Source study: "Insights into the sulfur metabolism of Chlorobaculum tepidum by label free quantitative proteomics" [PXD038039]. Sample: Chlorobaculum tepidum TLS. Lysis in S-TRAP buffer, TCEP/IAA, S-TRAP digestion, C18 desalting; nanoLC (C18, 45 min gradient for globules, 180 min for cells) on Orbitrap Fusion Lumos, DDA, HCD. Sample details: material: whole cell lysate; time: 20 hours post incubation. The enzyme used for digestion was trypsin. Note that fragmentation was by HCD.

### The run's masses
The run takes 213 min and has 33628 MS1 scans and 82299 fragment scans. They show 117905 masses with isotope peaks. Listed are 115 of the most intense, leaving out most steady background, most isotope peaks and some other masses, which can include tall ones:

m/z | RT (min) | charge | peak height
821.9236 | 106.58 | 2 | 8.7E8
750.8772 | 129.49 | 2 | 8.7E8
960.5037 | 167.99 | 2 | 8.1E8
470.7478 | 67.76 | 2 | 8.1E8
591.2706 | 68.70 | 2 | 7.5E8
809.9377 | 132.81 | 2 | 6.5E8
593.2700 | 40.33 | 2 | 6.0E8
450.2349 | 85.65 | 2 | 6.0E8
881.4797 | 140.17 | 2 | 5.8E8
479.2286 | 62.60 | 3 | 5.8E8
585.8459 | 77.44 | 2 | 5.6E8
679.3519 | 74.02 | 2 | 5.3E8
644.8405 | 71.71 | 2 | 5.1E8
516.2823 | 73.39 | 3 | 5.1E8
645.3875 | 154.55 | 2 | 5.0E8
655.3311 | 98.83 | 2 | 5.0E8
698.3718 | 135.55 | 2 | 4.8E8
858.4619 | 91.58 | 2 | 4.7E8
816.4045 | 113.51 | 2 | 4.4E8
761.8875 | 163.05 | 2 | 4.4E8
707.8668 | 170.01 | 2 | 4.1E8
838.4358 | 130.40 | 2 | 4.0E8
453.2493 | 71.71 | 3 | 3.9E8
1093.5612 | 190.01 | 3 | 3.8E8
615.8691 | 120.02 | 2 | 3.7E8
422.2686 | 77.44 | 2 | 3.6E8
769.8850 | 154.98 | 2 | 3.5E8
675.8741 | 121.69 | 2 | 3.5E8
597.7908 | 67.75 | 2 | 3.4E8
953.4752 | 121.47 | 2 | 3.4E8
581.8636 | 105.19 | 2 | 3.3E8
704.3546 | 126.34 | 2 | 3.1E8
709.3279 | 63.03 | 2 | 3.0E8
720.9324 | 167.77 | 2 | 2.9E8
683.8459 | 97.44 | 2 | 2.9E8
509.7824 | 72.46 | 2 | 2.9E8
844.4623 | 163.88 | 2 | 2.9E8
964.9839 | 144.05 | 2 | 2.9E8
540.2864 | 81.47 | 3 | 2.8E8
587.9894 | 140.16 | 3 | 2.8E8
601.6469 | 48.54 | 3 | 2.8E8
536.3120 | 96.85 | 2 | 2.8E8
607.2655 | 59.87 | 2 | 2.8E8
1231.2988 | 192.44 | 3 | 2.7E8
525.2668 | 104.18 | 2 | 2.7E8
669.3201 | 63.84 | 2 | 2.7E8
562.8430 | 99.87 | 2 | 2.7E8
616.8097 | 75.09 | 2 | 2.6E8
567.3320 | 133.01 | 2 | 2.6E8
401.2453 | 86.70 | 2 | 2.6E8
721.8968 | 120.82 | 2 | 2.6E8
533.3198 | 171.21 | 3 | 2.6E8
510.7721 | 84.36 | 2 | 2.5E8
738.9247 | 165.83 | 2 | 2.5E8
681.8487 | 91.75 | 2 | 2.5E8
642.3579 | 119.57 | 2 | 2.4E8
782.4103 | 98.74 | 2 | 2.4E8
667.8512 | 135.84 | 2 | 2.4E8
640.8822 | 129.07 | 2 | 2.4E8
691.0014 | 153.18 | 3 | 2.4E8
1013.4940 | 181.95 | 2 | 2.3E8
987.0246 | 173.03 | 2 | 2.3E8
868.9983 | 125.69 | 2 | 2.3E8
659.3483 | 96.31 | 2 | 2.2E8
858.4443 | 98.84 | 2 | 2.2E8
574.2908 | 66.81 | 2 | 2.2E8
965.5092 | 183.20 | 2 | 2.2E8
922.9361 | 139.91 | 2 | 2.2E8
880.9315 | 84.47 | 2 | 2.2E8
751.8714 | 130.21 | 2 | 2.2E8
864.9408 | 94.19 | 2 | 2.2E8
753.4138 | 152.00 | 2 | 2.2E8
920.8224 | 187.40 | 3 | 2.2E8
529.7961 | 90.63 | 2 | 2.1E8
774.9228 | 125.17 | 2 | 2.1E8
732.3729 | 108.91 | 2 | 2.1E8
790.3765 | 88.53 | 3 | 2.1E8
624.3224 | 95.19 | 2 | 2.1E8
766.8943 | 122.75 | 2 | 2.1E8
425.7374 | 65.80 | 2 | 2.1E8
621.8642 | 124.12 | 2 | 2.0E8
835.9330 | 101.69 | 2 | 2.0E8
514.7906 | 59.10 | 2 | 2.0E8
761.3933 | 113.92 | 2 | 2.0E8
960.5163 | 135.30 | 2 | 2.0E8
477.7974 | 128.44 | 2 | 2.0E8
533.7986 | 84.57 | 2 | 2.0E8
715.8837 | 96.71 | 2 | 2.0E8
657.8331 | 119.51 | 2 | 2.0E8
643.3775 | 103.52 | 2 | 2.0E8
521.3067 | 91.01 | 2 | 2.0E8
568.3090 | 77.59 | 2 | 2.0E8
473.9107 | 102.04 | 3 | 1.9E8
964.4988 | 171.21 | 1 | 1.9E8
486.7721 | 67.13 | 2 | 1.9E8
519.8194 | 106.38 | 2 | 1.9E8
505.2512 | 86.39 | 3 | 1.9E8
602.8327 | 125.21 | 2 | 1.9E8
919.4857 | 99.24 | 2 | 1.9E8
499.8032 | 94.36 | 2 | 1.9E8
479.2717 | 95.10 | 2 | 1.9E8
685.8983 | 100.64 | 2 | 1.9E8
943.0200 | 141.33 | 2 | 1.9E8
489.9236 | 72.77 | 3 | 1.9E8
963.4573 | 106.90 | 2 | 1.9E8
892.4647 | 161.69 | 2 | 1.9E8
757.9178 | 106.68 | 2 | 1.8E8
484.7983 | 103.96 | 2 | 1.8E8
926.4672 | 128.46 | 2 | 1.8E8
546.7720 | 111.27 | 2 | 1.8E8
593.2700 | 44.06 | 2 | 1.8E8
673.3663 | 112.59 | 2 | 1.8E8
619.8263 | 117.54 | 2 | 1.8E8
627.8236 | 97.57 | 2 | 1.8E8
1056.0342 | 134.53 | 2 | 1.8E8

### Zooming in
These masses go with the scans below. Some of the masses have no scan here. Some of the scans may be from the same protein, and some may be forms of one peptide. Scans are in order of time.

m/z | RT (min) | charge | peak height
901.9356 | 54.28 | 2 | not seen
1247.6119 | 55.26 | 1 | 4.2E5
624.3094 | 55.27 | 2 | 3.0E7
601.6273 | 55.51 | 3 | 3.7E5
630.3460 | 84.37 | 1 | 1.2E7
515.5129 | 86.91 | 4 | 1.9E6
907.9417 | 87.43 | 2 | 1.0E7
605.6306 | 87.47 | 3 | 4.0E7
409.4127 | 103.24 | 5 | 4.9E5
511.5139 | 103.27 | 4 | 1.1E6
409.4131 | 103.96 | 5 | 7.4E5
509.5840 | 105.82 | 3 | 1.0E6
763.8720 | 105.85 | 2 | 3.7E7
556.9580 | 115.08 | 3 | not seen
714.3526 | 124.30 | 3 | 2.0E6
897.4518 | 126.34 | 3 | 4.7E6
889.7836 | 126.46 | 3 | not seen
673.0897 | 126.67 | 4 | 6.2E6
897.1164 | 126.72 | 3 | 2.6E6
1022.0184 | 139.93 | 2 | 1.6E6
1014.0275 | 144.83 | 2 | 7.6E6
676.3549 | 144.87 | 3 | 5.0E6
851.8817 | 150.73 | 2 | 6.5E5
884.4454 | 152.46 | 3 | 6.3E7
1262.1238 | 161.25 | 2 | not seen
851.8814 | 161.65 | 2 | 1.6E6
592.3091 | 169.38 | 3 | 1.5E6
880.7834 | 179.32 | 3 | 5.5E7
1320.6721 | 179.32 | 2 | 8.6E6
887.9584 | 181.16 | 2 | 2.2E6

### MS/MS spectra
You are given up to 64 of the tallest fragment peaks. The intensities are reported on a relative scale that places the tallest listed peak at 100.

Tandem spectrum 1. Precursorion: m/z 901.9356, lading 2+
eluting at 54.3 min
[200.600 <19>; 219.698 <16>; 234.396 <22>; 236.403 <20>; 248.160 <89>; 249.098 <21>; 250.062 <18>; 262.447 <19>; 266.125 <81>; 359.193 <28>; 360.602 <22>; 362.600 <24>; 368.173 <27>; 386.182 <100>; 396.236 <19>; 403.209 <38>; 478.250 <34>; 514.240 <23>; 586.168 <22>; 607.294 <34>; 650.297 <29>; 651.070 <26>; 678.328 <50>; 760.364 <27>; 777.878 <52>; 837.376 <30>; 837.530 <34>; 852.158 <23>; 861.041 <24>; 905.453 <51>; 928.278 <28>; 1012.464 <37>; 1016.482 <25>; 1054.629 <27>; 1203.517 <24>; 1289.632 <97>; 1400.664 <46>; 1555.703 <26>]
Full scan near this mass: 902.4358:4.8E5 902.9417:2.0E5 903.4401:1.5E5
Peak identities: 248.160 -> y2, 478.250 -> y4, 607.294 -> y5, 678.328 -> y6, 905.453 -> y9, 1289.632 -> y14, 777.878 -> y16^2, 386.182 -> b3, 514.240 -> b4, 1012.464 -> b11, 1555.703 -> b16, 359.193 -> y3-18, 1016.482 -> y10-17, 1400.664 -> y15-17, 368.173 -> b3-18, 266.125 -> int. HQ
Assignment: TFHQGGAAQGGIAETETK
Match confidence: very high
Protein: DNA-directed RNA polymerase subunit beta' (rpoC, Q8KG14)

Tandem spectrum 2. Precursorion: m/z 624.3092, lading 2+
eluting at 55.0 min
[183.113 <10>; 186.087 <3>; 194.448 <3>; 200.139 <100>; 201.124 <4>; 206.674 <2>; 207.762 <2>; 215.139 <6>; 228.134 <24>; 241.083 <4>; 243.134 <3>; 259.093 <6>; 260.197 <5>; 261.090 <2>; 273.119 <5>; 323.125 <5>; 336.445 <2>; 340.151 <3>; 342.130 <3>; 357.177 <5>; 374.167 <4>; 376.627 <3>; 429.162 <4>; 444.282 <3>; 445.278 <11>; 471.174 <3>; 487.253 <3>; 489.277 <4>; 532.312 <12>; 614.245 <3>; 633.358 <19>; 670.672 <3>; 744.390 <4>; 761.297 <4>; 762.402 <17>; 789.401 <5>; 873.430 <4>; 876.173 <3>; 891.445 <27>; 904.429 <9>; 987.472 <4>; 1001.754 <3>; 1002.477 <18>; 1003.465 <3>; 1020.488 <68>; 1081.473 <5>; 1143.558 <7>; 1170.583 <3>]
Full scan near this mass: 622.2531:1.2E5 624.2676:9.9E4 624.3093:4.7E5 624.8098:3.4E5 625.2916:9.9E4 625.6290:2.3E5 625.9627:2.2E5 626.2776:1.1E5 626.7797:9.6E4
Peak identities: 260.197 -> y2, 445.278 -> y4, 532.312 -> y5, 633.358 -> y6, 762.402 -> y7, 891.445 -> y8, 1020.488 -> y9, 228.134 -> b2, 357.177 -> b3, 744.390 -> y7-18, 873.430 -> y8-18, 1002.477 -> y9-18, 1003.465 -> y9-17, 340.151 -> b3-17, 200.139 -> a2, 186.087 -> int. GQ, 215.139 -> int. IE-28, 241.083 -> int. EE-18, 243.134 -> int. IE, 259.093 -> int. EE, 273.119 -> int. SGQ, 374.167 -> int. TSGQ
Assignment: NIEEETSGQIK
Match confidence: very high
Protein: DNA-directed RNA polymerase subunit beta' (rpoC, Q8KG14)

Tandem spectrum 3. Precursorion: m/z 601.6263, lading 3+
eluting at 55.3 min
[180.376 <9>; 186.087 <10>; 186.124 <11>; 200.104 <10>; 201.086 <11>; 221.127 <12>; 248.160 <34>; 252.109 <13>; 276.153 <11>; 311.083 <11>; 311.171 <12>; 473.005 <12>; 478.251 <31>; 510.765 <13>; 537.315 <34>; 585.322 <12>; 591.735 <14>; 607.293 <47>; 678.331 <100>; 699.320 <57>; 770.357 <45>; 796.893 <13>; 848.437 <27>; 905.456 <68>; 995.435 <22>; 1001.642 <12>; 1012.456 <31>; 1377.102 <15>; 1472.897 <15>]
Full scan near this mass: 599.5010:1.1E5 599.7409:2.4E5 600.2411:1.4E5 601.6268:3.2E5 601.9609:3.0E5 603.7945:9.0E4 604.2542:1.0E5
The same neutral mass as scan 1, in a different charge state. Recurring here: scan 1's b11, y2, y4, y5, y6 and y9.
Peak identities: 248.160 -> y2, 478.251 -> y4, 607.293 -> y5, 678.331 -> y6, 848.437 -> y8, 905.456 -> y9, 699.320 -> b7, 770.357 -> b8, 1012.456 -> b11, 995.435 -> b11-17, 221.127 -> a2, 186.087 -> int. QG, 200.104 -> int. AQ, 201.086 -> int. AE
Assignment: TFHQGGAAQGGIAETETK
Match confidence: very high
Protein: DNA-directed RNA polymerase subunit beta' (rpoC, Q8KG14)

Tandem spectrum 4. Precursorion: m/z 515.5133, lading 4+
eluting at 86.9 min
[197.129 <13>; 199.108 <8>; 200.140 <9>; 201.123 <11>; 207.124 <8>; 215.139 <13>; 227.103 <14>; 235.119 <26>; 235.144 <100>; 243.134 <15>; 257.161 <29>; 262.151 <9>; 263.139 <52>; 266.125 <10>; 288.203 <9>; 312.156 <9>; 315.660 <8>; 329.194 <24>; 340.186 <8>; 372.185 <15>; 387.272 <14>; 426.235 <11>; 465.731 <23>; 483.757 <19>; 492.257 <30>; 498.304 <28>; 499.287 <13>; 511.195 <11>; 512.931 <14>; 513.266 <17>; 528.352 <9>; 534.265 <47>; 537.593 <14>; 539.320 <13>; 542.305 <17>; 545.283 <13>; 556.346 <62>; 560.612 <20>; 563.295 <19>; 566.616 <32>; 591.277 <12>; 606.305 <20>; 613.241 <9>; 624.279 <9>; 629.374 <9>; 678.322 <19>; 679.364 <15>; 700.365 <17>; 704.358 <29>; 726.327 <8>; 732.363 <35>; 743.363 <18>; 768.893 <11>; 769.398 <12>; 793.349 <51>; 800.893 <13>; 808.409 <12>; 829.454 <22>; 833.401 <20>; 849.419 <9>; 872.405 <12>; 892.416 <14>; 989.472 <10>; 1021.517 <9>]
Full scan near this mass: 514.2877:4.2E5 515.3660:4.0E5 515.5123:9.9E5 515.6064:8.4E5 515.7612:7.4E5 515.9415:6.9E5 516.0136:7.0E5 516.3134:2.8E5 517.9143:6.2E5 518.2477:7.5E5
Peak identities: 606.305 -> y5, 743.363 -> y6, 372.185 -> y6^2, 872.405 -> y7, 732.363 -> y13^2, 800.893 -> y14^2, 534.265 -> y14^3, 849.419 -> y15^2, 566.616 -> y15^3, 263.139 -> b2, 257.161 -> y2-17, 542.305 -> y5-64, 679.364 -> y6-64, 340.186 -> y6-64^2, 808.409 -> y7-64, 1021.517 -> y9-64, 700.365 -> y13-64^2, 768.893 -> y14-64^2, 235.144 -> a2, 266.125 -> int. HGA, 769.398 -> y14-64^2+i
Assignment: YVVPHGAHLNVEHGQM[+15.9949]VR
Match confidence: high
Protein: DNA-directed RNA polymerase subunit beta' (rpoC, Q8KG14)

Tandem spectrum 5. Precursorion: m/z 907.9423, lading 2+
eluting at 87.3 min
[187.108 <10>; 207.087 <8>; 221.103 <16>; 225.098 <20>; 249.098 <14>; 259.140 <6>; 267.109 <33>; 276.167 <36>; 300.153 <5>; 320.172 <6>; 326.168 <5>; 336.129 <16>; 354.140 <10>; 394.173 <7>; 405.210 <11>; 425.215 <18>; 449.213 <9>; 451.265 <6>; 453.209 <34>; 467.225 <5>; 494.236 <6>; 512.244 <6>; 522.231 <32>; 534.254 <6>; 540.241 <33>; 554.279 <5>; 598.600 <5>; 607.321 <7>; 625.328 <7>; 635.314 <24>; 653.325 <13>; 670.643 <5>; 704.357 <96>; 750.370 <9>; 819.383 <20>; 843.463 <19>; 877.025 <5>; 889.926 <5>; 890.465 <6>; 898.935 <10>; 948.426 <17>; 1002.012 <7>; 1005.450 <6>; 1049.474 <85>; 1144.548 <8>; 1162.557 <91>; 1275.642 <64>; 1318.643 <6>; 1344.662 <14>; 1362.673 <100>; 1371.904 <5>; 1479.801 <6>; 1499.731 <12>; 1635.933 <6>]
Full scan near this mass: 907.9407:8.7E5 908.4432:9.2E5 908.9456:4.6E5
Peak identities: 276.167 -> y2, 405.210 -> y3, 534.254 -> y4, 704.357 -> y6, 819.383 -> y7, 948.426 -> y8, 1049.474 -> y9, 1162.557 -> y10, 1275.642 -> y11, 1362.673 -> y12, 1499.731 -> y13, 750.370 -> y13^2, 187.108 -> b2, 453.209 -> b4, 540.241 -> b5, 653.325 -> b6, 259.140 -> y2-17, 1144.548 -> y10-18, 1344.662 -> y12-18, 522.231 -> b5-18, 635.314 -> b6-18, 425.215 -> a4, 512.244 -> a5, 625.328 -> a6, 898.935 -> precursor-18^2, 207.087 -> int. HS-18, 225.098 -> int. HS, 249.098 -> int. EH-18, 267.109 -> int. EH, 300.153 -> int. GIE, 336.129 -> int. EHS-18, 354.140 -> int. EHS, 451.265 -> int. HSII, 467.225 -> int. EHSI
Assignment: SVEHSIITEDGIEETR
Match confidence: very high
Protein: DNA-directed RNA polymerase subunit beta' (rpoC, Q8KG14)

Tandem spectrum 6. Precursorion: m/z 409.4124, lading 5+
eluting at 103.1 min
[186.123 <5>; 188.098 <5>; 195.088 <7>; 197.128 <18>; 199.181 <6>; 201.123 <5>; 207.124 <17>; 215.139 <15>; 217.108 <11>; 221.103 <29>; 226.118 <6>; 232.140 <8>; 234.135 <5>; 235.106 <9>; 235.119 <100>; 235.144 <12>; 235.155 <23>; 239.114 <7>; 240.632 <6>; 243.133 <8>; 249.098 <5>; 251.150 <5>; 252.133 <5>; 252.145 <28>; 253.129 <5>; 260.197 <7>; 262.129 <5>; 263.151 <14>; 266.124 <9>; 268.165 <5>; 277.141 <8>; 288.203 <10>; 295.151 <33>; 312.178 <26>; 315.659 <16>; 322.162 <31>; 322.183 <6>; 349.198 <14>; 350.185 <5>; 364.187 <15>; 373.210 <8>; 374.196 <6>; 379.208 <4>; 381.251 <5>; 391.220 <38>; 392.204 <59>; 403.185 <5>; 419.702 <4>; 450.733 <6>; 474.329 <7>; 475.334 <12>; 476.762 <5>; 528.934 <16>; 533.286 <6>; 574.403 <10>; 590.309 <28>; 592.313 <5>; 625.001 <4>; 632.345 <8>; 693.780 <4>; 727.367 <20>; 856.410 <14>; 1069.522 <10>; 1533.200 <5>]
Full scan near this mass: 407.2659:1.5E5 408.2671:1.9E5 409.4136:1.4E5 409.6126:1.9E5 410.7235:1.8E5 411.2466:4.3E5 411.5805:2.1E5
Relative to scan 4, this peptide measures about 16.00 Da lighter. Shifted by that mass, divided by the ion's charge: that scan's y5 to 590.309, y6 to 727.367, y6^2 to 364.187, y7 to 856.410, y14^3 to 528.934.
Peak identities: 533.286 -> y4, 590.309 -> y5, 727.367 -> y6, 364.187 -> y6^2, 856.410 -> y7, 1069.522 -> y9, 528.934 -> y14^3, 419.702 -> y7-18^2, 235.144 -> a2
Assignment: YVVPHGAHLNVEHGQMVR
Match confidence: high
Protein: DNA-directed RNA polymerase subunit beta' (rpoC, Q8KG14)

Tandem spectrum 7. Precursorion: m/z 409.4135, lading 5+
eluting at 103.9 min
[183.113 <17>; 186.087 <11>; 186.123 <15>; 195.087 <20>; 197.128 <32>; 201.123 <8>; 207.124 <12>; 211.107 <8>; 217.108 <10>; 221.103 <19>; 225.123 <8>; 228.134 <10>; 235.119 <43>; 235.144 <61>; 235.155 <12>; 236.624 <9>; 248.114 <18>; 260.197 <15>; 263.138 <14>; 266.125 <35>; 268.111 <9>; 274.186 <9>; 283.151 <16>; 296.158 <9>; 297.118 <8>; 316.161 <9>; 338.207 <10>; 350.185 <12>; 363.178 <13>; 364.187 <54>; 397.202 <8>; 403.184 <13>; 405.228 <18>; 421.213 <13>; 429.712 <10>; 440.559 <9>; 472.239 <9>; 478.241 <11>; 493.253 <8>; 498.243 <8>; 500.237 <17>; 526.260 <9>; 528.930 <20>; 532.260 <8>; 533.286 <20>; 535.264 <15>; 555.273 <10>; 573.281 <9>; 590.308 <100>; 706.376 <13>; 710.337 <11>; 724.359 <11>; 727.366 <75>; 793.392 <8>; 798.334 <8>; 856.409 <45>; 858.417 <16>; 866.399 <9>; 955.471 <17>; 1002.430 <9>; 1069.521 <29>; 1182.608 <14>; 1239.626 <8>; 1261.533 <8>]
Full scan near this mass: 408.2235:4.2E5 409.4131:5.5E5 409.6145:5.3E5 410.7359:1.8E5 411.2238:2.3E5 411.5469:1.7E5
Same precursor as scan 6. Shared peaks include that scan's y4, y5, y6, y6^2, y7, y9 and y14^3.
Peak identities: 274.186 -> y2, 405.228 -> y3, 533.286 -> y4, 590.308 -> y5, 727.366 -> y6, 364.187 -> y6^2, 856.409 -> y7, 955.471 -> y8, 478.241 -> y8^2, 1069.521 -> y9, 535.264 -> y9^2, 1182.608 -> y10, 440.559 -> y11^3, 724.359 -> y13^2, 528.930 -> y14^3, 263.138 -> b2, 573.281 -> y5-17, 710.337 -> y6-17, 526.260 -> y9-18^2, 235.144 -> a2, 186.087 -> int. GQ, 195.087 -> int. HG, 197.128 -> int. VP, 207.124 -> int. PH-28, 228.134 -> int. LN, 235.119 -> int. PH, 266.125 -> int. HGA, 363.178 -> int. PHGA, 403.184 -> int. HGAH, 500.237 -> int. PHGAH
Assignment: YVVPHGAHLNVEHGQMVR
Match confidence: very high
Protein: DNA-directed RNA polymerase subunit beta' (rpoC, Q8KG14)

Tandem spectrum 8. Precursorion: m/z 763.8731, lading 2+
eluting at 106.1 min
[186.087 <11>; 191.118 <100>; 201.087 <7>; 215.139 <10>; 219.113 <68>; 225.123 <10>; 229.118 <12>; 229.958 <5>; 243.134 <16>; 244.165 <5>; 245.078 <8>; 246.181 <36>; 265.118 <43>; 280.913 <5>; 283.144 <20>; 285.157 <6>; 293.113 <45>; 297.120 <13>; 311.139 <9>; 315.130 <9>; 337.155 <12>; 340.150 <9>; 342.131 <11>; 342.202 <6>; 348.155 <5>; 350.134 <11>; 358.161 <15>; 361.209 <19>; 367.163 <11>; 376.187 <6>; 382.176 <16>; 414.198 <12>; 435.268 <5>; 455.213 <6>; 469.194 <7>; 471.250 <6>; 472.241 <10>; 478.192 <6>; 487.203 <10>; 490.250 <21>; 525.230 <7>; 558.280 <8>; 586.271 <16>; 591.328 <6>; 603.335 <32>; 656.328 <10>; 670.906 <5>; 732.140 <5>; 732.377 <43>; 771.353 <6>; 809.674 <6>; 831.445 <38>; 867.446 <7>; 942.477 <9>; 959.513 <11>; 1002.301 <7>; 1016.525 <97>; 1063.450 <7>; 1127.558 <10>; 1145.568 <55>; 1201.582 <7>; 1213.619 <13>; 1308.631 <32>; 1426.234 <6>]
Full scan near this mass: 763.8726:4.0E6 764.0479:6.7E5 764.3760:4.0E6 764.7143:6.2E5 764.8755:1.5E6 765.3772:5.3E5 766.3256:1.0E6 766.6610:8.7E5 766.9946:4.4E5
Peak identities: 246.181 -> y2, 361.209 -> y3, 490.250 -> y4, 603.335 -> y5, 732.377 -> y6, 831.445 -> y7, 1016.525 -> y9, 1145.568 -> y10, 1308.631 -> y11, 219.113 -> b2, 382.176 -> b3, 472.241 -> y4-18, 942.477 -> y8-17, 471.250 -> y8-18^2, 1127.558 -> y10-18, 191.118 -> a2, 186.087 -> int. GQ, 215.139 -> int. EL-28, 225.123 -> int. EL-18, 229.118 -> int. VE, 243.134 -> int. EL, 245.078 -> int. ED, 265.118 -> int. YE-28, 283.144 -> int. FY-28, 285.157 -> int. GQV, 293.113 -> int. YE, 297.120 -> int. EGQ-18, 311.139 -> int. FY, 315.130 -> int. EGQ, 340.150 -> int. LED-18, 342.202 -> int. VEL, 350.134 -> int. YEG, 358.161 -> int. LED, 414.198 -> int. EGQV, 478.192 -> int. YEGQ, 487.203 -> int. ELED
Assignment: AFYEGQVELEDVK
Match confidence: very high
Protein: DNA-directed RNA polymerase subunit beta' (rpoC, Q8KG14)

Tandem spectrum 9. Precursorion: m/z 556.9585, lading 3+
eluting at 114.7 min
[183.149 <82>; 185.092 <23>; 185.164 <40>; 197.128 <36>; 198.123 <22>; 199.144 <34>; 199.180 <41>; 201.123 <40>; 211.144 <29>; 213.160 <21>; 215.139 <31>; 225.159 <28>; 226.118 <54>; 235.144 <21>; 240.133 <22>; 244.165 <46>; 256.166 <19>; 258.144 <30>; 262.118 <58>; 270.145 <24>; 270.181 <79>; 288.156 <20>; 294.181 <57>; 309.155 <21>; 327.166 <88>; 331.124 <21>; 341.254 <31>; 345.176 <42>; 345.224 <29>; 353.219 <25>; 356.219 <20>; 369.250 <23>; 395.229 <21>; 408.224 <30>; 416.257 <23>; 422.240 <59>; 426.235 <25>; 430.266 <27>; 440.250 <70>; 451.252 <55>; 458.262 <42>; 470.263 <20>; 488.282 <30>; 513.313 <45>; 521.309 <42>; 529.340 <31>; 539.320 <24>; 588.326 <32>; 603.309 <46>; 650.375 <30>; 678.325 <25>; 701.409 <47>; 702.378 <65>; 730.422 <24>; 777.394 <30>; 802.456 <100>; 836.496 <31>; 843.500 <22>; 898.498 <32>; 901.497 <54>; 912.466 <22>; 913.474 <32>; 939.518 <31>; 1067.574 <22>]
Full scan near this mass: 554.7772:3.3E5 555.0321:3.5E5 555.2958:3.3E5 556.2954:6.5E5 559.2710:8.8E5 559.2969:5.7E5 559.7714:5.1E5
Peak identities: 588.326 -> y4, 701.409 -> y5, 802.456 -> y6, 939.518 -> y7, 470.263 -> y7^2, 1067.574 -> y8, 226.118 -> b2, 327.166 -> b3, 777.394 -> y13-18^2, 309.155 -> b3-18, 198.123 -> a2
Assignment: PQTGFAQHTIINWR
Match confidence: very high
Protein: DNA-directed RNA polymerase subunit beta' (rpoC, Q8KG14)

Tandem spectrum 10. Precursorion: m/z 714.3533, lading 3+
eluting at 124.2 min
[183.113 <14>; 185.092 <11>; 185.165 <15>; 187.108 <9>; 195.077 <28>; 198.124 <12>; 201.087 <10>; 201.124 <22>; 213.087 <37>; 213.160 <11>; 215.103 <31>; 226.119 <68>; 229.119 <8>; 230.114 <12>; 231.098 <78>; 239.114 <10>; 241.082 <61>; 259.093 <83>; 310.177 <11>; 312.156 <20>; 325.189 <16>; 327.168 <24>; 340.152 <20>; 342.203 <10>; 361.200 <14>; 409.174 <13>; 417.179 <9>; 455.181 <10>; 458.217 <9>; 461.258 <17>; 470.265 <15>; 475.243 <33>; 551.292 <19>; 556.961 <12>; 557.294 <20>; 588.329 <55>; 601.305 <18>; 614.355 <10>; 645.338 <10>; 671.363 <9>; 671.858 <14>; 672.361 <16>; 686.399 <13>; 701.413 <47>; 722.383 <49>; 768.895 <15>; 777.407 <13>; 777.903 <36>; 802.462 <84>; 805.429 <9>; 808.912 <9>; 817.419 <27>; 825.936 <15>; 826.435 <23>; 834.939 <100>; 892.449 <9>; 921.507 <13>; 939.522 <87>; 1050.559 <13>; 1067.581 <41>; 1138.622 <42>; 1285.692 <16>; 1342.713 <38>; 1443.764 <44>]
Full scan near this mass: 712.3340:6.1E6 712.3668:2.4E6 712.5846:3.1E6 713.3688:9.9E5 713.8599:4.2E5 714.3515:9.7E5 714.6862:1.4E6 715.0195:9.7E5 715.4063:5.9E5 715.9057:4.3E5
Against scan 9, this peptide measures about 472.18 Da heavier. Recurring here: scan 9's y4, y5, y6, y7, y7^2 and y8.
Peak identities: 361.200 -> y2, 475.243 -> y3, 588.329 -> y4, 701.413 -> y5, 802.462 -> y6, 939.522 -> y7, 470.265 -> y7^2, 1067.581 -> y8, 1138.622 -> y9, 1285.692 -> y10, 1342.713 -> y11, 671.858 -> y11^2, 1443.764 -> y12, 722.383 -> y12^2, 834.939 -> y14^2, 892.449 -> y15^2, 259.093 -> b2, 458.217 -> y3-17, 921.507 -> y7-18, 461.258 -> y7-18^2, 1050.559 -> y8-17, 777.407 -> y13-18^2, 777.903 -> y13-17^2, 825.936 -> y14-18^2, 241.082 -> b2-18, 340.152 -> b3-18, 455.181 -> b4-18, 231.098 -> a2, 185.092 -> int. DP-28, 187.108 -> int. VD-28, 198.124 -> int. PQ-28, 201.124 -> int. EV-28, 213.087 -> int. DP, 215.103 -> int. VD, 226.119 -> int. PQ, 229.119 -> int. EV, 230.114 -> int. QT, 239.114 -> int. HT, 312.156 -> int. VDP, 327.168 -> int. PQT, 672.361 -> y11^2+i, 826.435 -> y14-18^2+i
Assignment: EEVDPQTGFAQHTIINWR
Match confidence: very high
Protein: DNA-directed RNA polymerase subunit beta' (rpoC, Q8KG14)

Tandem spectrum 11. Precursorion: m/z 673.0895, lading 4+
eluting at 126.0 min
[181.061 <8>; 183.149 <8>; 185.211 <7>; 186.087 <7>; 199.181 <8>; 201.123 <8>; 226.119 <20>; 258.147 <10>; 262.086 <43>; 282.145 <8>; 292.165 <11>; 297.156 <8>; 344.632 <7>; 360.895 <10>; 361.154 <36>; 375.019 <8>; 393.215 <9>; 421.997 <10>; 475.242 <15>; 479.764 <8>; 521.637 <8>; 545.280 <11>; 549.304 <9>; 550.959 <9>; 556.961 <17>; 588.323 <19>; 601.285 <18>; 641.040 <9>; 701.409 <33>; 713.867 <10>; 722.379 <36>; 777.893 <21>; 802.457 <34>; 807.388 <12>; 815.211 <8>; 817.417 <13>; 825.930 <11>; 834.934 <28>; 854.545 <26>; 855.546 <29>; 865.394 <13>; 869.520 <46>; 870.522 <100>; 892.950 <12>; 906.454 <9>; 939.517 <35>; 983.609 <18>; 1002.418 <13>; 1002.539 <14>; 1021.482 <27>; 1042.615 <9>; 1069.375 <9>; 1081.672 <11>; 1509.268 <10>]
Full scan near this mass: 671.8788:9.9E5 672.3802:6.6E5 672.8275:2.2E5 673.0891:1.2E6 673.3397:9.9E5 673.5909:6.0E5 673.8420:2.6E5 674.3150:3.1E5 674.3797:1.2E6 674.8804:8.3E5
Compared with scan 10, the neutral mass is about 548.29 Da heavier. Shared peaks include that scan's y3, y4, y5, y6, y7, y12^2 and y14^2. Moved by the same mass: scan 10's b2 to 807.388 (b7 here).
Peak identities: 475.242 -> y3, 588.323 -> y4, 701.409 -> y5, 802.457 -> y6, 939.517 -> y7, 722.379 -> y12^2, 834.934 -> y14^2, 556.961 -> y14^3, 258.147 -> b3, 549.304 -> b5, 807.388 -> b7, 906.454 -> b8, 1021.482 -> b9, 393.215 -> y6-17^2, 713.867 -> y12-17^2, 777.893 -> y13-17^2, 825.930 -> y14-18^2
Assignment: GVTYKEEVDPQTGFAQHTIINWR
Match confidence: very high
Protein: DNA-directed RNA polymerase subunit beta' (rpoC, Q8KG14)

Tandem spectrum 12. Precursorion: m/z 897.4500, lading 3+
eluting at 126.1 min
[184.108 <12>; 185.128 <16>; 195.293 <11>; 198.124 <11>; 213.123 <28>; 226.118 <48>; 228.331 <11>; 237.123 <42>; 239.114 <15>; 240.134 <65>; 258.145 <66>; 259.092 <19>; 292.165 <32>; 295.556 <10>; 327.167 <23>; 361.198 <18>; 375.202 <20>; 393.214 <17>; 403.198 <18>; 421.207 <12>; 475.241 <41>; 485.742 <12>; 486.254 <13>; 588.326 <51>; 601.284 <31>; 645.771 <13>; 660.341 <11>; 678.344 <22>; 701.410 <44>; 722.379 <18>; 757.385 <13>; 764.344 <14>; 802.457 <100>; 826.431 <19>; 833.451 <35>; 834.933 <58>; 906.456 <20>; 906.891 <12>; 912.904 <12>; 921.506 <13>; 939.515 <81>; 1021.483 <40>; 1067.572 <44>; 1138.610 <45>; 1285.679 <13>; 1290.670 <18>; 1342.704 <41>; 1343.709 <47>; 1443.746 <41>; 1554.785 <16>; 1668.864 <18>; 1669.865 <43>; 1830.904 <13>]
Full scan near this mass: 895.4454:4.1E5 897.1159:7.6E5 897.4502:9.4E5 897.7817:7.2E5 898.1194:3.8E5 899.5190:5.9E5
Peak identities: 361.198 -> y2, 475.241 -> y3, 588.326 -> y4, 701.410 -> y5, 802.457 -> y6, 939.515 -> y7, 1067.572 -> y8, 1138.610 -> y9, 1285.679 -> y10, 1342.704 -> y11, 1443.746 -> y12, 722.379 -> y12^2, 1668.864 -> y14, 834.933 -> y14^2, 258.145 -> b3, 421.207 -> b4, 678.344 -> b6, 906.456 -> b8, 1021.483 -> b9, 921.506 -> y7-18, 1554.785 -> y13-17, 240.134 -> b3-18, 403.198 -> b4-18, 393.214 -> a4, 198.124 -> int. PQ-28, 226.118 -> int. PQ, 239.114 -> int. HT, 259.092 -> int. EE, 292.165 -> int. YK, 327.167 -> int. PQT, 486.254 -> int. KEEV, 1343.709 -> y11+i, 1669.865 -> y14+i
Assignment: GVTYKEEVDPQTGFAQHTIINWR at M+1
Match confidence: very high
Protein: DNA-directed RNA polymerase subunit beta' (rpoC, Q8KG14)

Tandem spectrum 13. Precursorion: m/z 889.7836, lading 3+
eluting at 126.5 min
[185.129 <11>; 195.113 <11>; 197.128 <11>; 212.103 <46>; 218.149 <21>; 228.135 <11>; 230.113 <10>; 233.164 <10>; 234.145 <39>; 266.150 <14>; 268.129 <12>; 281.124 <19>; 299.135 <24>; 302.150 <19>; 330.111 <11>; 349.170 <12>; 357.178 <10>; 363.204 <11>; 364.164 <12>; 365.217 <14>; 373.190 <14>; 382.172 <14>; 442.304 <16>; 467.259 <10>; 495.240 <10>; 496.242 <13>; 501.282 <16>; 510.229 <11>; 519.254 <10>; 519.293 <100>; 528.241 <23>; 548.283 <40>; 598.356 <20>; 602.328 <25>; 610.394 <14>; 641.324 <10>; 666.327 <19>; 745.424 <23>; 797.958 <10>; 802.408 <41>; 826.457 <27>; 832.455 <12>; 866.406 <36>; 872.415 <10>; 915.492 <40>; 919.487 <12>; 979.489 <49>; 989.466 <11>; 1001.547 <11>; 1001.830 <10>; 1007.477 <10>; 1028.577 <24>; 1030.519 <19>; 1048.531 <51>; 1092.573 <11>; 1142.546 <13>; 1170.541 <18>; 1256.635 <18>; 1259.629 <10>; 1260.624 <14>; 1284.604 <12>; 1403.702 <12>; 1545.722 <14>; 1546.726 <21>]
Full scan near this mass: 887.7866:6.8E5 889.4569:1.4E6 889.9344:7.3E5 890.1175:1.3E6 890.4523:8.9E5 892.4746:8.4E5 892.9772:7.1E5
Peak identities: 218.149 -> y2, 365.217 -> y3, 519.293 -> y5, 666.327 -> y6, 866.406 -> y8, 979.489 -> y9, 1092.573 -> y10, 598.356 -> b5, 745.424 -> b6, 832.455 -> b7, 919.487 -> b8, 1048.531 -> b9, 1259.629 -> b11, 602.328 -> y6-64, 802.408 -> y8-64, 915.492 -> y9-64, 1028.577 -> y10-64, 467.259 -> b4-18, 1030.519 -> b9-18, 281.124 -> int. PNS-18, 299.135 -> int. PNS, 302.150 -> int. PGF, 357.178 -> int. EQV, 373.190 -> int. PGFA, 528.241 -> int. PNSTQ, 641.324 -> int. PNSTQI, 1260.624 -> b11+i
Assignment: KEQVLFSSEPNSTQIIAEM[+15.9949]PGFAK
Match confidence: very high
Protein: DNA-directed RNA polymerase subunit beta' (rpoC, Q8KG14)

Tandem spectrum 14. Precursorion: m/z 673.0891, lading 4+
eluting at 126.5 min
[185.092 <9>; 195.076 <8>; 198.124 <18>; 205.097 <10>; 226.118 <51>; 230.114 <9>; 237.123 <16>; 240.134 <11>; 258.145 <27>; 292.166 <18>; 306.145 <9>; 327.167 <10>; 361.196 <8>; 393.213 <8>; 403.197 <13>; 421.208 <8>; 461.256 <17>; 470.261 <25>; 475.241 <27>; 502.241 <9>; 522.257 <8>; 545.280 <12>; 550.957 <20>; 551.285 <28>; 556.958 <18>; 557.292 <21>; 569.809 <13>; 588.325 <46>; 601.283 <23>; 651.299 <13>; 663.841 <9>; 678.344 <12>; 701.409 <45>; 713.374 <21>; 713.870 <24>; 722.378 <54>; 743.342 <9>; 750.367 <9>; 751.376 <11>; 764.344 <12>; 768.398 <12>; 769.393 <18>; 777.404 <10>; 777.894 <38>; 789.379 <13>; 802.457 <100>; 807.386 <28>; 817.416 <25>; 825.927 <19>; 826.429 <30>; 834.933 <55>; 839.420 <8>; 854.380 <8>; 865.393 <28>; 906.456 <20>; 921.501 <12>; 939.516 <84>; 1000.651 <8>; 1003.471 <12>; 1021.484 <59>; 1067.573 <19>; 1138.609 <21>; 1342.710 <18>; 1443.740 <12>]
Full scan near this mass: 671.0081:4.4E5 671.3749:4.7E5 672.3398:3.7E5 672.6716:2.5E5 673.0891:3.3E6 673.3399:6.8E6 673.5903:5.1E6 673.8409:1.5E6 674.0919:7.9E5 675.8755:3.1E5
The same precursor as scan 11. Shared peaks include scan 11's y3, y4, y5, y6, y7, y12^2, y14^2 and y14^3.
Peak identities: 361.196 -> y2, 475.241 -> y3, 588.325 -> y4, 701.409 -> y5, 802.457 -> y6, 939.516 -> y7, 470.261 -> y7^2, 1067.573 -> y8, 1138.609 -> y9, 569.809 -> y9^2, 1342.710 -> y11, 1443.740 -> y12, 722.378 -> y12^2, 834.933 -> y14^2, 556.958 -> y14^3, 258.145 -> b3, 421.208 -> b4, 678.344 -> b6, 807.386 -> b7, 906.456 -> b8, 1021.484 -> b9, 921.501 -> y7-18, 461.256 -> y7-18^2, 713.374 -> y12-18^2, 713.870 -> y12-17^2, 777.404 -> y13-18^2, 777.894 -> y13-17^2, 825.927 -> y14-18^2, 240.134 -> b3-18, 403.197 -> b4-18, 789.379 -> b7-18, 1003.471 -> b9-18, 502.241 -> b9-18^2, 393.213 -> a4, 198.124 -> int. PQ-28, 205.097 -> int. GF, 226.118 -> int. PQ, 230.114 -> int. QT, 292.166 -> int. YK, 306.145 -> int. TGF, 327.167 -> int. PQT, 522.257 -> int. TYKE, 557.292 -> y14^3+i, 826.429 -> y14-18^2+i
Assignment: GVTYKEEVDPQTGFAQHTIINWR
Match confidence: very high
Protein: DNA-directed RNA polymerase subunit beta' (rpoC, Q8KG14)

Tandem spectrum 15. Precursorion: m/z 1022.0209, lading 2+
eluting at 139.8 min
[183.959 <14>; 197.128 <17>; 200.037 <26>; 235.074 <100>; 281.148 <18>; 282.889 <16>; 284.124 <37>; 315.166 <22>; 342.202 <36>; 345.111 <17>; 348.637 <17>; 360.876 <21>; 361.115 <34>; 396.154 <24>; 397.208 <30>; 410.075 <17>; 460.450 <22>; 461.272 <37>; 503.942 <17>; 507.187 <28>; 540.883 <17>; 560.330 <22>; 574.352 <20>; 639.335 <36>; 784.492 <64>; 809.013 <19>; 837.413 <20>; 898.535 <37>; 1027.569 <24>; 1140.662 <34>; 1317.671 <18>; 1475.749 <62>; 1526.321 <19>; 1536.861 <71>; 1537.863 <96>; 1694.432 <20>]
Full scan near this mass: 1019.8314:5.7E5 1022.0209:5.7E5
Peak identities: 461.272 -> y4, 574.352 -> y5, 784.492 -> y7, 898.535 -> y8, 1027.569 -> y9, 1140.662 -> y10, 1536.861 -> y14, 235.074 -> b2, 507.187 -> b5, 361.115 -> b4-18, 284.124 -> int. PGE, 315.166 -> int. ISN, 397.208 -> int. PGEI, 639.335 -> int. PGEIIE, 1537.863 -> y14+i
Assignment: SM[+15.9949]SGQPGEIIENPIISNLK
Match confidence: high
Protein: DNA-directed RNA polymerase subunit beta' (rpoC, Q8KG14)

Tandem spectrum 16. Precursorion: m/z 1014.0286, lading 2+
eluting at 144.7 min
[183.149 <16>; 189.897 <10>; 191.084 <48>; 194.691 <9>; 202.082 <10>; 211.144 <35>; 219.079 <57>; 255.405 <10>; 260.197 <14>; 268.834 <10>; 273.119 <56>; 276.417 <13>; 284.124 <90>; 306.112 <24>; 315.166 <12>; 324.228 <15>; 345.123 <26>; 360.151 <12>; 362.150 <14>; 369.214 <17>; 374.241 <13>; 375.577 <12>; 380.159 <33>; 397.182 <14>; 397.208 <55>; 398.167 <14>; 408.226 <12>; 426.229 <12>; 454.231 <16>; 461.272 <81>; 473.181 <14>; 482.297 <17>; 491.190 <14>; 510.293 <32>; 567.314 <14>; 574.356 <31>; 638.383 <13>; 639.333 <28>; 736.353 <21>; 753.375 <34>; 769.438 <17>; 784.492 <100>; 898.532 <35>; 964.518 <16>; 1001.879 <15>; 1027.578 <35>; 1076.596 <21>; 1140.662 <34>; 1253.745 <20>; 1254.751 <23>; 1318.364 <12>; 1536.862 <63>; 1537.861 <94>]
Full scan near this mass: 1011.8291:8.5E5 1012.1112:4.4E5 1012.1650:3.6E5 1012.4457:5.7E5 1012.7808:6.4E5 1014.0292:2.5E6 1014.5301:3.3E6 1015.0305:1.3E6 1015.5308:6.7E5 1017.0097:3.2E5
Compared with scan 15, this peptide measures about 15.98 Da lighter. Recurring here: that scan's y4, y5, y7, y8, y9, y10 and y14. Shifted by that mass: that scan's b5 to 491.190.
Peak identities: 260.197 -> y2, 374.241 -> y3, 461.272 -> y4, 574.356 -> y5, 784.492 -> y7, 898.532 -> y8, 1027.578 -> y9, 1140.662 -> y10, 1253.745 -> y11, 1536.862 -> y14, 219.079 -> b2, 306.112 -> b3, 491.190 -> b5, 345.123 -> b4-18, 473.181 -> b5-18, 191.084 -> a2, 183.149 -> int. PI-28, 202.082 -> int. SN, 211.144 -> int. PI, 273.119 -> int. SGQ, 284.124 -> int. PGE, 315.166 -> int. ISN, 324.228 -> int. PII, 397.208 -> int. PGEI, 454.231 -> int. IENP, 510.293 -> int. PGEII, 638.383 -> int. PIISNL, 639.333 -> int. PGEIIE, 1254.751 -> y11+i, 1537.861 -> y14+i
Assignment: SMSGQPGEIIENPIISNLK
Match confidence: very high
Protein: DNA-directed RNA polymerase subunit beta' (rpoC, Q8KG14)

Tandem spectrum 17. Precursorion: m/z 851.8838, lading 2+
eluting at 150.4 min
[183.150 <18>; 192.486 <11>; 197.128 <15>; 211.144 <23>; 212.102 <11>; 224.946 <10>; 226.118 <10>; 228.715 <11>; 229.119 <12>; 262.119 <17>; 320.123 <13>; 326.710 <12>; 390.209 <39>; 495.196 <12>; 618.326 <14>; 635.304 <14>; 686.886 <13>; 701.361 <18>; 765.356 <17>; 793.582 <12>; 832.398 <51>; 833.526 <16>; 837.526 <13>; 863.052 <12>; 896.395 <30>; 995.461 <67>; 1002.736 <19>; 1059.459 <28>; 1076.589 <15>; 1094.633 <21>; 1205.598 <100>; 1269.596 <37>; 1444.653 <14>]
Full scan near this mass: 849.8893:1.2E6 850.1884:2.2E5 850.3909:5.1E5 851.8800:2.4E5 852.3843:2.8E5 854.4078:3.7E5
Peak identities: 390.209 -> y4, 618.326 -> y6, 765.356 -> y7, 896.395 -> y8, 1059.459 -> y9, 1269.596 -> y11, 635.304 -> y11^2, 320.123 -> b3, 701.361 -> y7-64, 832.398 -> y8-64, 995.461 -> y9-64, 1205.598 -> y11-64
Assignment: DGFNPLYMM[+15.9949]LDSGAR
Match confidence: high
Protein: DNA-directed RNA polymerase subunit beta' (rpoC, Q8KG14)

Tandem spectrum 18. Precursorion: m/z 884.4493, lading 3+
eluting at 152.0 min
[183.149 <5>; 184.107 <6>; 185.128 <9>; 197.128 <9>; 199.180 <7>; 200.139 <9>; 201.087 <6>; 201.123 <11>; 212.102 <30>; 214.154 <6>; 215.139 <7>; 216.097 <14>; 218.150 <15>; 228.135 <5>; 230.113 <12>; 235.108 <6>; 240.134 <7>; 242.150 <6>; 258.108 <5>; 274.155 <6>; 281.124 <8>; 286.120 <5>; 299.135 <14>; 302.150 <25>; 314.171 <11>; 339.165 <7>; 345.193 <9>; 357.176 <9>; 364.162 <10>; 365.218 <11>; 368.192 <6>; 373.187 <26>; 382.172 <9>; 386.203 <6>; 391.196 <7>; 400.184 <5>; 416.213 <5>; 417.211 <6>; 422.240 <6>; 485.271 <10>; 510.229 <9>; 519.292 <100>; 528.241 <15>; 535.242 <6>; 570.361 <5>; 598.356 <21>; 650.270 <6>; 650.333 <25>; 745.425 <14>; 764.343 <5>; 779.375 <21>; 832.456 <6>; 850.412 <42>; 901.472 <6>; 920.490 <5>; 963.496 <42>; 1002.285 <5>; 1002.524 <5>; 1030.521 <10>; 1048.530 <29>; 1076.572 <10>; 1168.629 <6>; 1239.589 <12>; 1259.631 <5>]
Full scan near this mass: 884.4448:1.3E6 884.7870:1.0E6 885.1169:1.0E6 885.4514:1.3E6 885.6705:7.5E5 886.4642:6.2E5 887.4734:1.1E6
Against scan 13, the neutral mass is about 16.00 Da lighter. Recurring here: scan 13's b5, b6, b7, b9, b11, y2, y3 and y5. Moved by the same mass: scan 13's y6 to 650.333, y8 to 850.412, y9 to 963.496, y10 to 1076.572.
Peak identities: 218.150 -> y2, 365.218 -> y3, 422.240 -> y4, 519.292 -> y5, 650.333 -> y6, 779.375 -> y7, 850.412 -> y8, 963.496 -> y9, 1076.572 -> y10, 386.203 -> b3, 485.271 -> b4, 598.356 -> b5, 745.425 -> b6, 832.456 -> b7, 1048.530 -> b9, 1259.631 -> b11, 901.472 -> b16^2, 200.139 -> y2-18, 201.123 -> y2-17, 240.134 -> b2-18, 368.192 -> b3-18, 1030.521 -> b9-18, 570.361 -> a5, 184.107 -> int. PN-28, 185.128 -> int. IA, 201.087 -> int. AE, 212.102 -> int. PN, 214.154 -> int. QI-28, 228.135 -> int. QV, 230.113 -> int. TQ, 235.108 -> int. FS, 242.150 -> int. QI, 258.108 -> int. EQ, 281.124 -> int. PNS-18, 286.120 -> int. MPG, 299.135 -> int. PNS, 302.150 -> int. PGF, 314.171 -> int. IAE, 339.165 -> int. EQV-18, 357.176 -> int. EQV, 373.187 -> int. PGFA, 400.184 -> int. PNST, 528.241 -> int. PNSTQ
Assignment: KEQVLFSSEPNSTQIIAEMPGFAK
Match confidence: very high
Protein: DNA-directed RNA polymerase subunit beta' (rpoC, Q8KG14)

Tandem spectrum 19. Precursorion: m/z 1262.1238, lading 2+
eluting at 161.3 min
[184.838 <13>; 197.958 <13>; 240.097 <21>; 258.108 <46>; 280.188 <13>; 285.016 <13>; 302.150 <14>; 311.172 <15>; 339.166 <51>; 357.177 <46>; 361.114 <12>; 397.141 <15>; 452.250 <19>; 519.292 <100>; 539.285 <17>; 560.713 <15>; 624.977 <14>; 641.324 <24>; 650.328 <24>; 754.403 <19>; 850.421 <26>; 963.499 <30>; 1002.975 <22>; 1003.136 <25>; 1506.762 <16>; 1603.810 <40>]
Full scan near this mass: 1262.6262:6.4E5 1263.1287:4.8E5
Compared with scan 18, the neutral mass is about 128.09 Da lighter. Shared peaks include that scan's y5, y6, y8 and y9. Moved by the same mass: scan 18's b3 to 258.108 (b2 here), b4 to 357.177 (b3 here).
Peak identities: 519.292 -> y5, 650.328 -> y6, 850.421 -> y8, 963.499 -> y9, 1506.762 -> y14, 1603.810 -> y15, 258.108 -> b2, 357.177 -> b3, 240.097 -> b2-18, 339.166 -> b3-18, 452.250 -> b4-18, 302.150 -> int. PGF, 641.324 -> int. PNSTQI
Assignment: EQVLFSSEPNSTQIIAEMPGFAK
Match confidence: high
Protein: DNA-directed RNA polymerase subunit beta' (rpoC, Q8KG14)

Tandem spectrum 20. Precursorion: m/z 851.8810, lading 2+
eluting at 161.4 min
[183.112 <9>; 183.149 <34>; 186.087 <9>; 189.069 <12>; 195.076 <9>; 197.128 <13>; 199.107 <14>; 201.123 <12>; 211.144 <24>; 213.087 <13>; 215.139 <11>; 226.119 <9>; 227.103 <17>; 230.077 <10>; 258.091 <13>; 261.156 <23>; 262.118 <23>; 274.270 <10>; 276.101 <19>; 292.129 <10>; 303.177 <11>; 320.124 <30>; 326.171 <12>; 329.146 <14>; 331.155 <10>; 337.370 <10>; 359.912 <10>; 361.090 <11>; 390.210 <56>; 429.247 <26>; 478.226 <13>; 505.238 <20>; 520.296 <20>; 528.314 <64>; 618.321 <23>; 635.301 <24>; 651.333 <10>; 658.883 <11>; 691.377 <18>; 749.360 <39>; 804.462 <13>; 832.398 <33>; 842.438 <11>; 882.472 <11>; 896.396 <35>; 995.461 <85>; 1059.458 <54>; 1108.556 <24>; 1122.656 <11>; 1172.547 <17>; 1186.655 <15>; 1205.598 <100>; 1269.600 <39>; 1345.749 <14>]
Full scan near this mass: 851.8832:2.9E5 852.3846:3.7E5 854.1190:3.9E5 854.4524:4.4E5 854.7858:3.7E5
The same precursor as scan 17, but 11 min later. A modification may sit on another residue here, which would move the fragments between the two sites. Shared peaks include scan 17's b3, y4, y6, y8, y9, y11 and y11^2.
Peak identities: 303.177 -> y3, 390.210 -> y4, 505.238 -> y5, 618.321 -> y6, 749.360 -> y7, 896.396 -> y8, 1059.458 -> y9, 1172.547 -> y10, 1269.600 -> y11, 635.301 -> y11^2, 320.124 -> b3, 832.398 -> y8-64, 995.461 -> y9-64, 1205.598 -> y11-64, 292.129 -> a3
Assignment: DGFNPLYM[+15.9949]MLDSGAR
Match confidence: very high
Protein: DNA-directed RNA polymerase subunit beta' (rpoC, Q8KG14)

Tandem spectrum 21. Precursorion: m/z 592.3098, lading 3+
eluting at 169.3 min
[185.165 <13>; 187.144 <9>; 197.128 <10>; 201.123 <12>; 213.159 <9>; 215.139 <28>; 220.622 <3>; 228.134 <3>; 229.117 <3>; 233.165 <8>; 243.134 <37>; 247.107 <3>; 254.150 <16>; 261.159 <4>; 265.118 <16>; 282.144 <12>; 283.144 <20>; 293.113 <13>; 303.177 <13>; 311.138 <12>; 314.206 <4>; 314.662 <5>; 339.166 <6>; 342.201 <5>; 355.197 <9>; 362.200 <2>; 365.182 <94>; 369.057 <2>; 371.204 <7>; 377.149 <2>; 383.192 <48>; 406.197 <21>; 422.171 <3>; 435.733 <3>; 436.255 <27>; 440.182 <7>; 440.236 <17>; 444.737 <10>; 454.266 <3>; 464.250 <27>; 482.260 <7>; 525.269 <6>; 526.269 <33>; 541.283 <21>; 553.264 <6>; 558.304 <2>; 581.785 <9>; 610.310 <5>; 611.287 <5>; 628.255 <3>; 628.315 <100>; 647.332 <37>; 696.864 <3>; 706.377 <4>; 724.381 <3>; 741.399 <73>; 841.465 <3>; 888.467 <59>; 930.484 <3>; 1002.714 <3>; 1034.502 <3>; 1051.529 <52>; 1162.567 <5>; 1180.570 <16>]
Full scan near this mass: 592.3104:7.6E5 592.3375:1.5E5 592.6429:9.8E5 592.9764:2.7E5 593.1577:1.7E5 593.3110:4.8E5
Peak identities: 303.177 -> y3, 440.236 -> y4, 220.622 -> y4^2, 541.283 -> y5, 628.315 -> y6, 314.662 -> y6^2, 741.399 -> y7, 371.204 -> y7^2, 888.467 -> y8, 444.737 -> y8^2, 1051.529 -> y9, 526.269 -> y9^2, 1180.570 -> y10, 647.332 -> y11^2, 696.864 -> y12^2, 282.144 -> b3, 383.192 -> b4, 482.260 -> b5, 724.381 -> b7, 610.310 -> y6-18, 611.287 -> y6-17, 362.200 -> y7-18^2, 435.733 -> y8-18^2, 1162.567 -> y10-18, 581.785 -> y10-18^2, 365.182 -> b4-18, 464.250 -> b5-18, 706.377 -> b7-18, 254.150 -> a3, 355.197 -> a4, 454.266 -> a5, 185.165 -> int. VL-28, 187.144 -> int. LT-28, 197.128 -> int. LT-18, 201.123 -> int. TV, 213.159 -> int. VL, 215.139 -> int. LT, 233.165 -> int. FI-28, 243.134 -> int. LE, 261.159 -> int. FI, 265.118 -> int. EY-28, 283.144 -> int. YF-28, 293.113 -> int. EY, 311.138 -> int. YF, 314.206 -> int. LTV, 342.201 -> int. VLE, 406.197 -> int. LEY, 422.171 -> int. EYF-18, 440.182 -> int. EYF, 553.264 -> int. LEYF
Assignment: [-18.0106]-EGLTVLEYFISTHGAR
Match confidence: moderate
Protein: DNA-directed RNA polymerase subunit beta' (rpoC, Q8KG14), if the peptide is right

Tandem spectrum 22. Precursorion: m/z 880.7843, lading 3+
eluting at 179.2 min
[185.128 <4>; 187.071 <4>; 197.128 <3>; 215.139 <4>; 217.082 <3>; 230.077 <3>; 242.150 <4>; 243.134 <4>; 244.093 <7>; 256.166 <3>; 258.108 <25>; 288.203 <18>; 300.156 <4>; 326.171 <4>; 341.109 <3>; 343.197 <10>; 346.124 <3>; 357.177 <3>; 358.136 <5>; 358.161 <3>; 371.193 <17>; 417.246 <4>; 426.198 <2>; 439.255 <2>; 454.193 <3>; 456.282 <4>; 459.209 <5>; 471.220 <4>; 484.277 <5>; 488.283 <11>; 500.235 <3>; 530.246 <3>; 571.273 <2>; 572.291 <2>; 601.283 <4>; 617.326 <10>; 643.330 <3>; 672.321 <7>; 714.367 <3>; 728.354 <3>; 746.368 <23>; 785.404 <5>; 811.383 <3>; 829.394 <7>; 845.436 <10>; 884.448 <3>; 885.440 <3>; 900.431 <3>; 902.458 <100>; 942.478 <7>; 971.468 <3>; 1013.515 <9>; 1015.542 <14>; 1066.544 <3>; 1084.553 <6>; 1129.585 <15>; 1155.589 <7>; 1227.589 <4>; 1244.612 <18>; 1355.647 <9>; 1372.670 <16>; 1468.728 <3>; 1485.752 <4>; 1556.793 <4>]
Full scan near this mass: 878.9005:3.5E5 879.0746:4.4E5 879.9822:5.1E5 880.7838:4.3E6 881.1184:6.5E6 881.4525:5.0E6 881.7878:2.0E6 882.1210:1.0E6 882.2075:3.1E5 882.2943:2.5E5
Peak identities: 288.203 -> y2, 417.246 -> y3, 488.283 -> y4, 617.326 -> y5, 746.368 -> y6, 845.436 -> y7, 902.458 -> y8, 1015.542 -> y9, 1129.585 -> y10, 1244.612 -> y11, 1372.670 -> y12, 1485.752 -> y13, 1556.793 -> y14, 258.108 -> b3, 371.193 -> b4, 484.277 -> b5, 829.394 -> b8, 942.478 -> b9, 1013.515 -> b10, 1084.553 -> b11, 1155.589 -> b12, 728.354 -> y6-18, 884.448 -> y8-18, 1227.589 -> y11-17, 1355.647 -> y12-17, 1468.728 -> y13-17, 811.383 -> b8-18, 1066.544 -> b11-18, 343.197 -> a4, 456.282 -> a5, 185.128 -> int. LA, 187.071 -> int. GE, 197.128 -> int. IT-18, 215.139 -> int. IT, 217.082 -> int. TD, 230.077 -> int. DN, 242.150 -> int. IQ, 243.134 -> int. EI, 244.093 -> int. QD, 256.166 -> int. LAA, 300.156 -> int. GEI, 346.124 -> int. TDE, 357.177 -> int. IQD, 358.136 -> int. QDN, 358.161 -> int. DEL, 459.209 -> int. ITDE, 471.220 -> int. IQDN
Assignment: AGEIITDELAAAIQDNIGVEEAEIR
Match confidence: very high
Protein: DNA-directed RNA polymerase subunit beta' (rpoC, Q8KG14)

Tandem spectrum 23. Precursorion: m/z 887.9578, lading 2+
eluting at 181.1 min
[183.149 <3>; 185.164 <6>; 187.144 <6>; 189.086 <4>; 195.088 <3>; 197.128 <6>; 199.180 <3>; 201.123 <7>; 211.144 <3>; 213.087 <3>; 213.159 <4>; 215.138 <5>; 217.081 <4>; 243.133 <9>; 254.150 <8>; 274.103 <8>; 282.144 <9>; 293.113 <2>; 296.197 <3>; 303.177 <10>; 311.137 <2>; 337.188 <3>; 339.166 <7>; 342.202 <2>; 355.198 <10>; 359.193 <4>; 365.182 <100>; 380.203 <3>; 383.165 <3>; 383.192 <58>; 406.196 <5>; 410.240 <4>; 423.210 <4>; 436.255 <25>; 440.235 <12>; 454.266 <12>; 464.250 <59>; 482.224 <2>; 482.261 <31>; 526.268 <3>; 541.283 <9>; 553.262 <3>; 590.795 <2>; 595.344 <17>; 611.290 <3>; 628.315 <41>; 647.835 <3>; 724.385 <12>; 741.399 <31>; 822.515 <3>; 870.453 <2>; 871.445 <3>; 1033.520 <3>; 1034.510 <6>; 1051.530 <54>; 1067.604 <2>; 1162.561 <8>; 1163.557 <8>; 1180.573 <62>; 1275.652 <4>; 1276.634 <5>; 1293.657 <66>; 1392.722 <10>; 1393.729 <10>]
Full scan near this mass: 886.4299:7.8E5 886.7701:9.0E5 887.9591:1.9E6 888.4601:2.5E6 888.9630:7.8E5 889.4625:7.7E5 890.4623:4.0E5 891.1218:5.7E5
Peak identities: 303.177 -> y3, 440.235 -> y4, 541.283 -> y5, 628.315 -> y6, 741.399 -> y7, 1051.530 -> y9, 526.268 -> y9^2, 1180.573 -> y10, 590.795 -> y10^2, 1293.657 -> y11, 1392.722 -> y12, 282.144 -> b3, 383.192 -> b4, 482.261 -> b5, 595.344 -> b6, 724.385 -> b7, 1034.510 -> b9, 423.210 -> y4-17, 611.290 -> y6-17, 870.453 -> y8-18, 871.445 -> y8-17, 1033.520 -> y9-18, 1162.561 -> y10-18, 1275.652 -> y11-18, 1276.634 -> y11-17, 365.182 -> b4-18, 464.250 -> b5-18, 254.150 -> a3, 355.198 -> a4, 454.266 -> a5, 185.164 -> int. VL-28, 187.144 -> int. LT-28, 189.086 -> int. ST, 195.088 -> int. HG, 197.128 -> int. LT-18, 201.123 -> int. TV, 213.159 -> int. VL, 215.138 -> int. LT, 243.133 -> int. LE, 293.113 -> int. EY, 311.137 -> int. YF, 342.202 -> int. VLE, 383.165 -> int. STHG, 406.196 -> int. LEY, 553.262 -> int. LEYF, 1163.557 -> y10-18+i, 1393.729 -> y12+i
Assignment: [-18.0106]-EGLTVLEYFISTHGAR
Match confidence: moderate
Protein: DNA-directed RNA polymerase subunit beta' (rpoC, Q8KG14), if the peptide is right

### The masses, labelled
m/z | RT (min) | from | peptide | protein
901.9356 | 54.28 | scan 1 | TFHQGGAAQGGIAETETK | rpoC
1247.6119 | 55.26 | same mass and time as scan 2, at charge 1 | NIEEETSGQIK | rpoC
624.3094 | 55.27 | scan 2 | NIEEETSGQIK | rpoC
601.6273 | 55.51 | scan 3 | TFHQGGAAQGGIAETETK | rpoC
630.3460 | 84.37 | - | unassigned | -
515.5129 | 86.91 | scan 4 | YVVPHGAHLNVEHGQM[+15.9949]VR | rpoC
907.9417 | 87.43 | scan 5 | SVEHSIITEDGIEETR | rpoC
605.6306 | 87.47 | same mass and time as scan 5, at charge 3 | SVEHSIITEDGIEETR | rpoC
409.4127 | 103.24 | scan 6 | YVVPHGAHLNVEHGQMVR | rpoC
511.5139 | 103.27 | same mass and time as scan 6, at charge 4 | YVVPHGAHLNVEHGQMVR | rpoC
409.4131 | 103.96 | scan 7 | YVVPHGAHLNVEHGQMVR | rpoC
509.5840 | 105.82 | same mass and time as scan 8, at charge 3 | AFYEGQVELEDVK | rpoC
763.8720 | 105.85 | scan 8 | AFYEGQVELEDVK | rpoC
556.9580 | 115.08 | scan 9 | PQTGFAQHTIINWR | rpoC
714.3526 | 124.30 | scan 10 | EEVDPQTGFAQHTIINWR | rpoC
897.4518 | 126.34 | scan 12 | GVTYKEEVDPQTGFAQHTIINWR at M+1 | rpoC
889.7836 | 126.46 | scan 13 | KEQVLFSSEPNSTQIIAEM[+15.9949]PGFAK | rpoC
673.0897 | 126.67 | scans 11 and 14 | GVTYKEEVDPQTGFAQHTIINWR | rpoC
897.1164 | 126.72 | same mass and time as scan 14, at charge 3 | GVTYKEEVDPQTGFAQHTIINWR | rpoC
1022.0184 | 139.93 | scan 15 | SM[+15.9949]SGQPGEIIENPIISNLK | rpoC
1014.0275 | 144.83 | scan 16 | SMSGQPGEIIENPIISNLK | rpoC
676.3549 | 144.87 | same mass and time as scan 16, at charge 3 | SMSGQPGEIIENPIISNLK | rpoC
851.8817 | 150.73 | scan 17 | DGFNPLYMM[+15.9949]LDSGAR | rpoC
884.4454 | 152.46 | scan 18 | KEQVLFSSEPNSTQIIAEMPGFAK | rpoC
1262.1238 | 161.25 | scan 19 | EQVLFSSEPNSTQIIAEMPGFAK | rpoC
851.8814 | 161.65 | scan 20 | DGFNPLYM[+15.9949]MLDSGAR | rpoC
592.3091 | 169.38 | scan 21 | [-18.0106]-EGLTVLEYFISTHGAR (uncertain) | rpoC, if the peptide is right
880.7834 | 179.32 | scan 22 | AGEIITDELAAAIQDNIGVEEAEIR | rpoC
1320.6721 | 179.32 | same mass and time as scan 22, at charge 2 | AGEIITDELAAAIQDNIGVEEAEIR | rpoC
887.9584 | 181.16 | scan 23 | [-18.0106]-EGLTVLEYFISTHGAR (uncertain) | rpoC, if the peptide is right

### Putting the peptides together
- Scans 1, 2, 3, 4, 5, 6, 7, 8, 9, 10, 11, 12, 13, 14, 15, 16, 17, 18, 19, 20 and 22: 13 peptides of DNA-directed RNA polymerase subunit beta' (rpoC, Q8KG14). These scans cover residues 764-778, 800-818, 879-889, 915-939, 990-1036, 1060-1101 and 1108-1130 of its 1490 residues. Scans 21 and 23 may belong here too.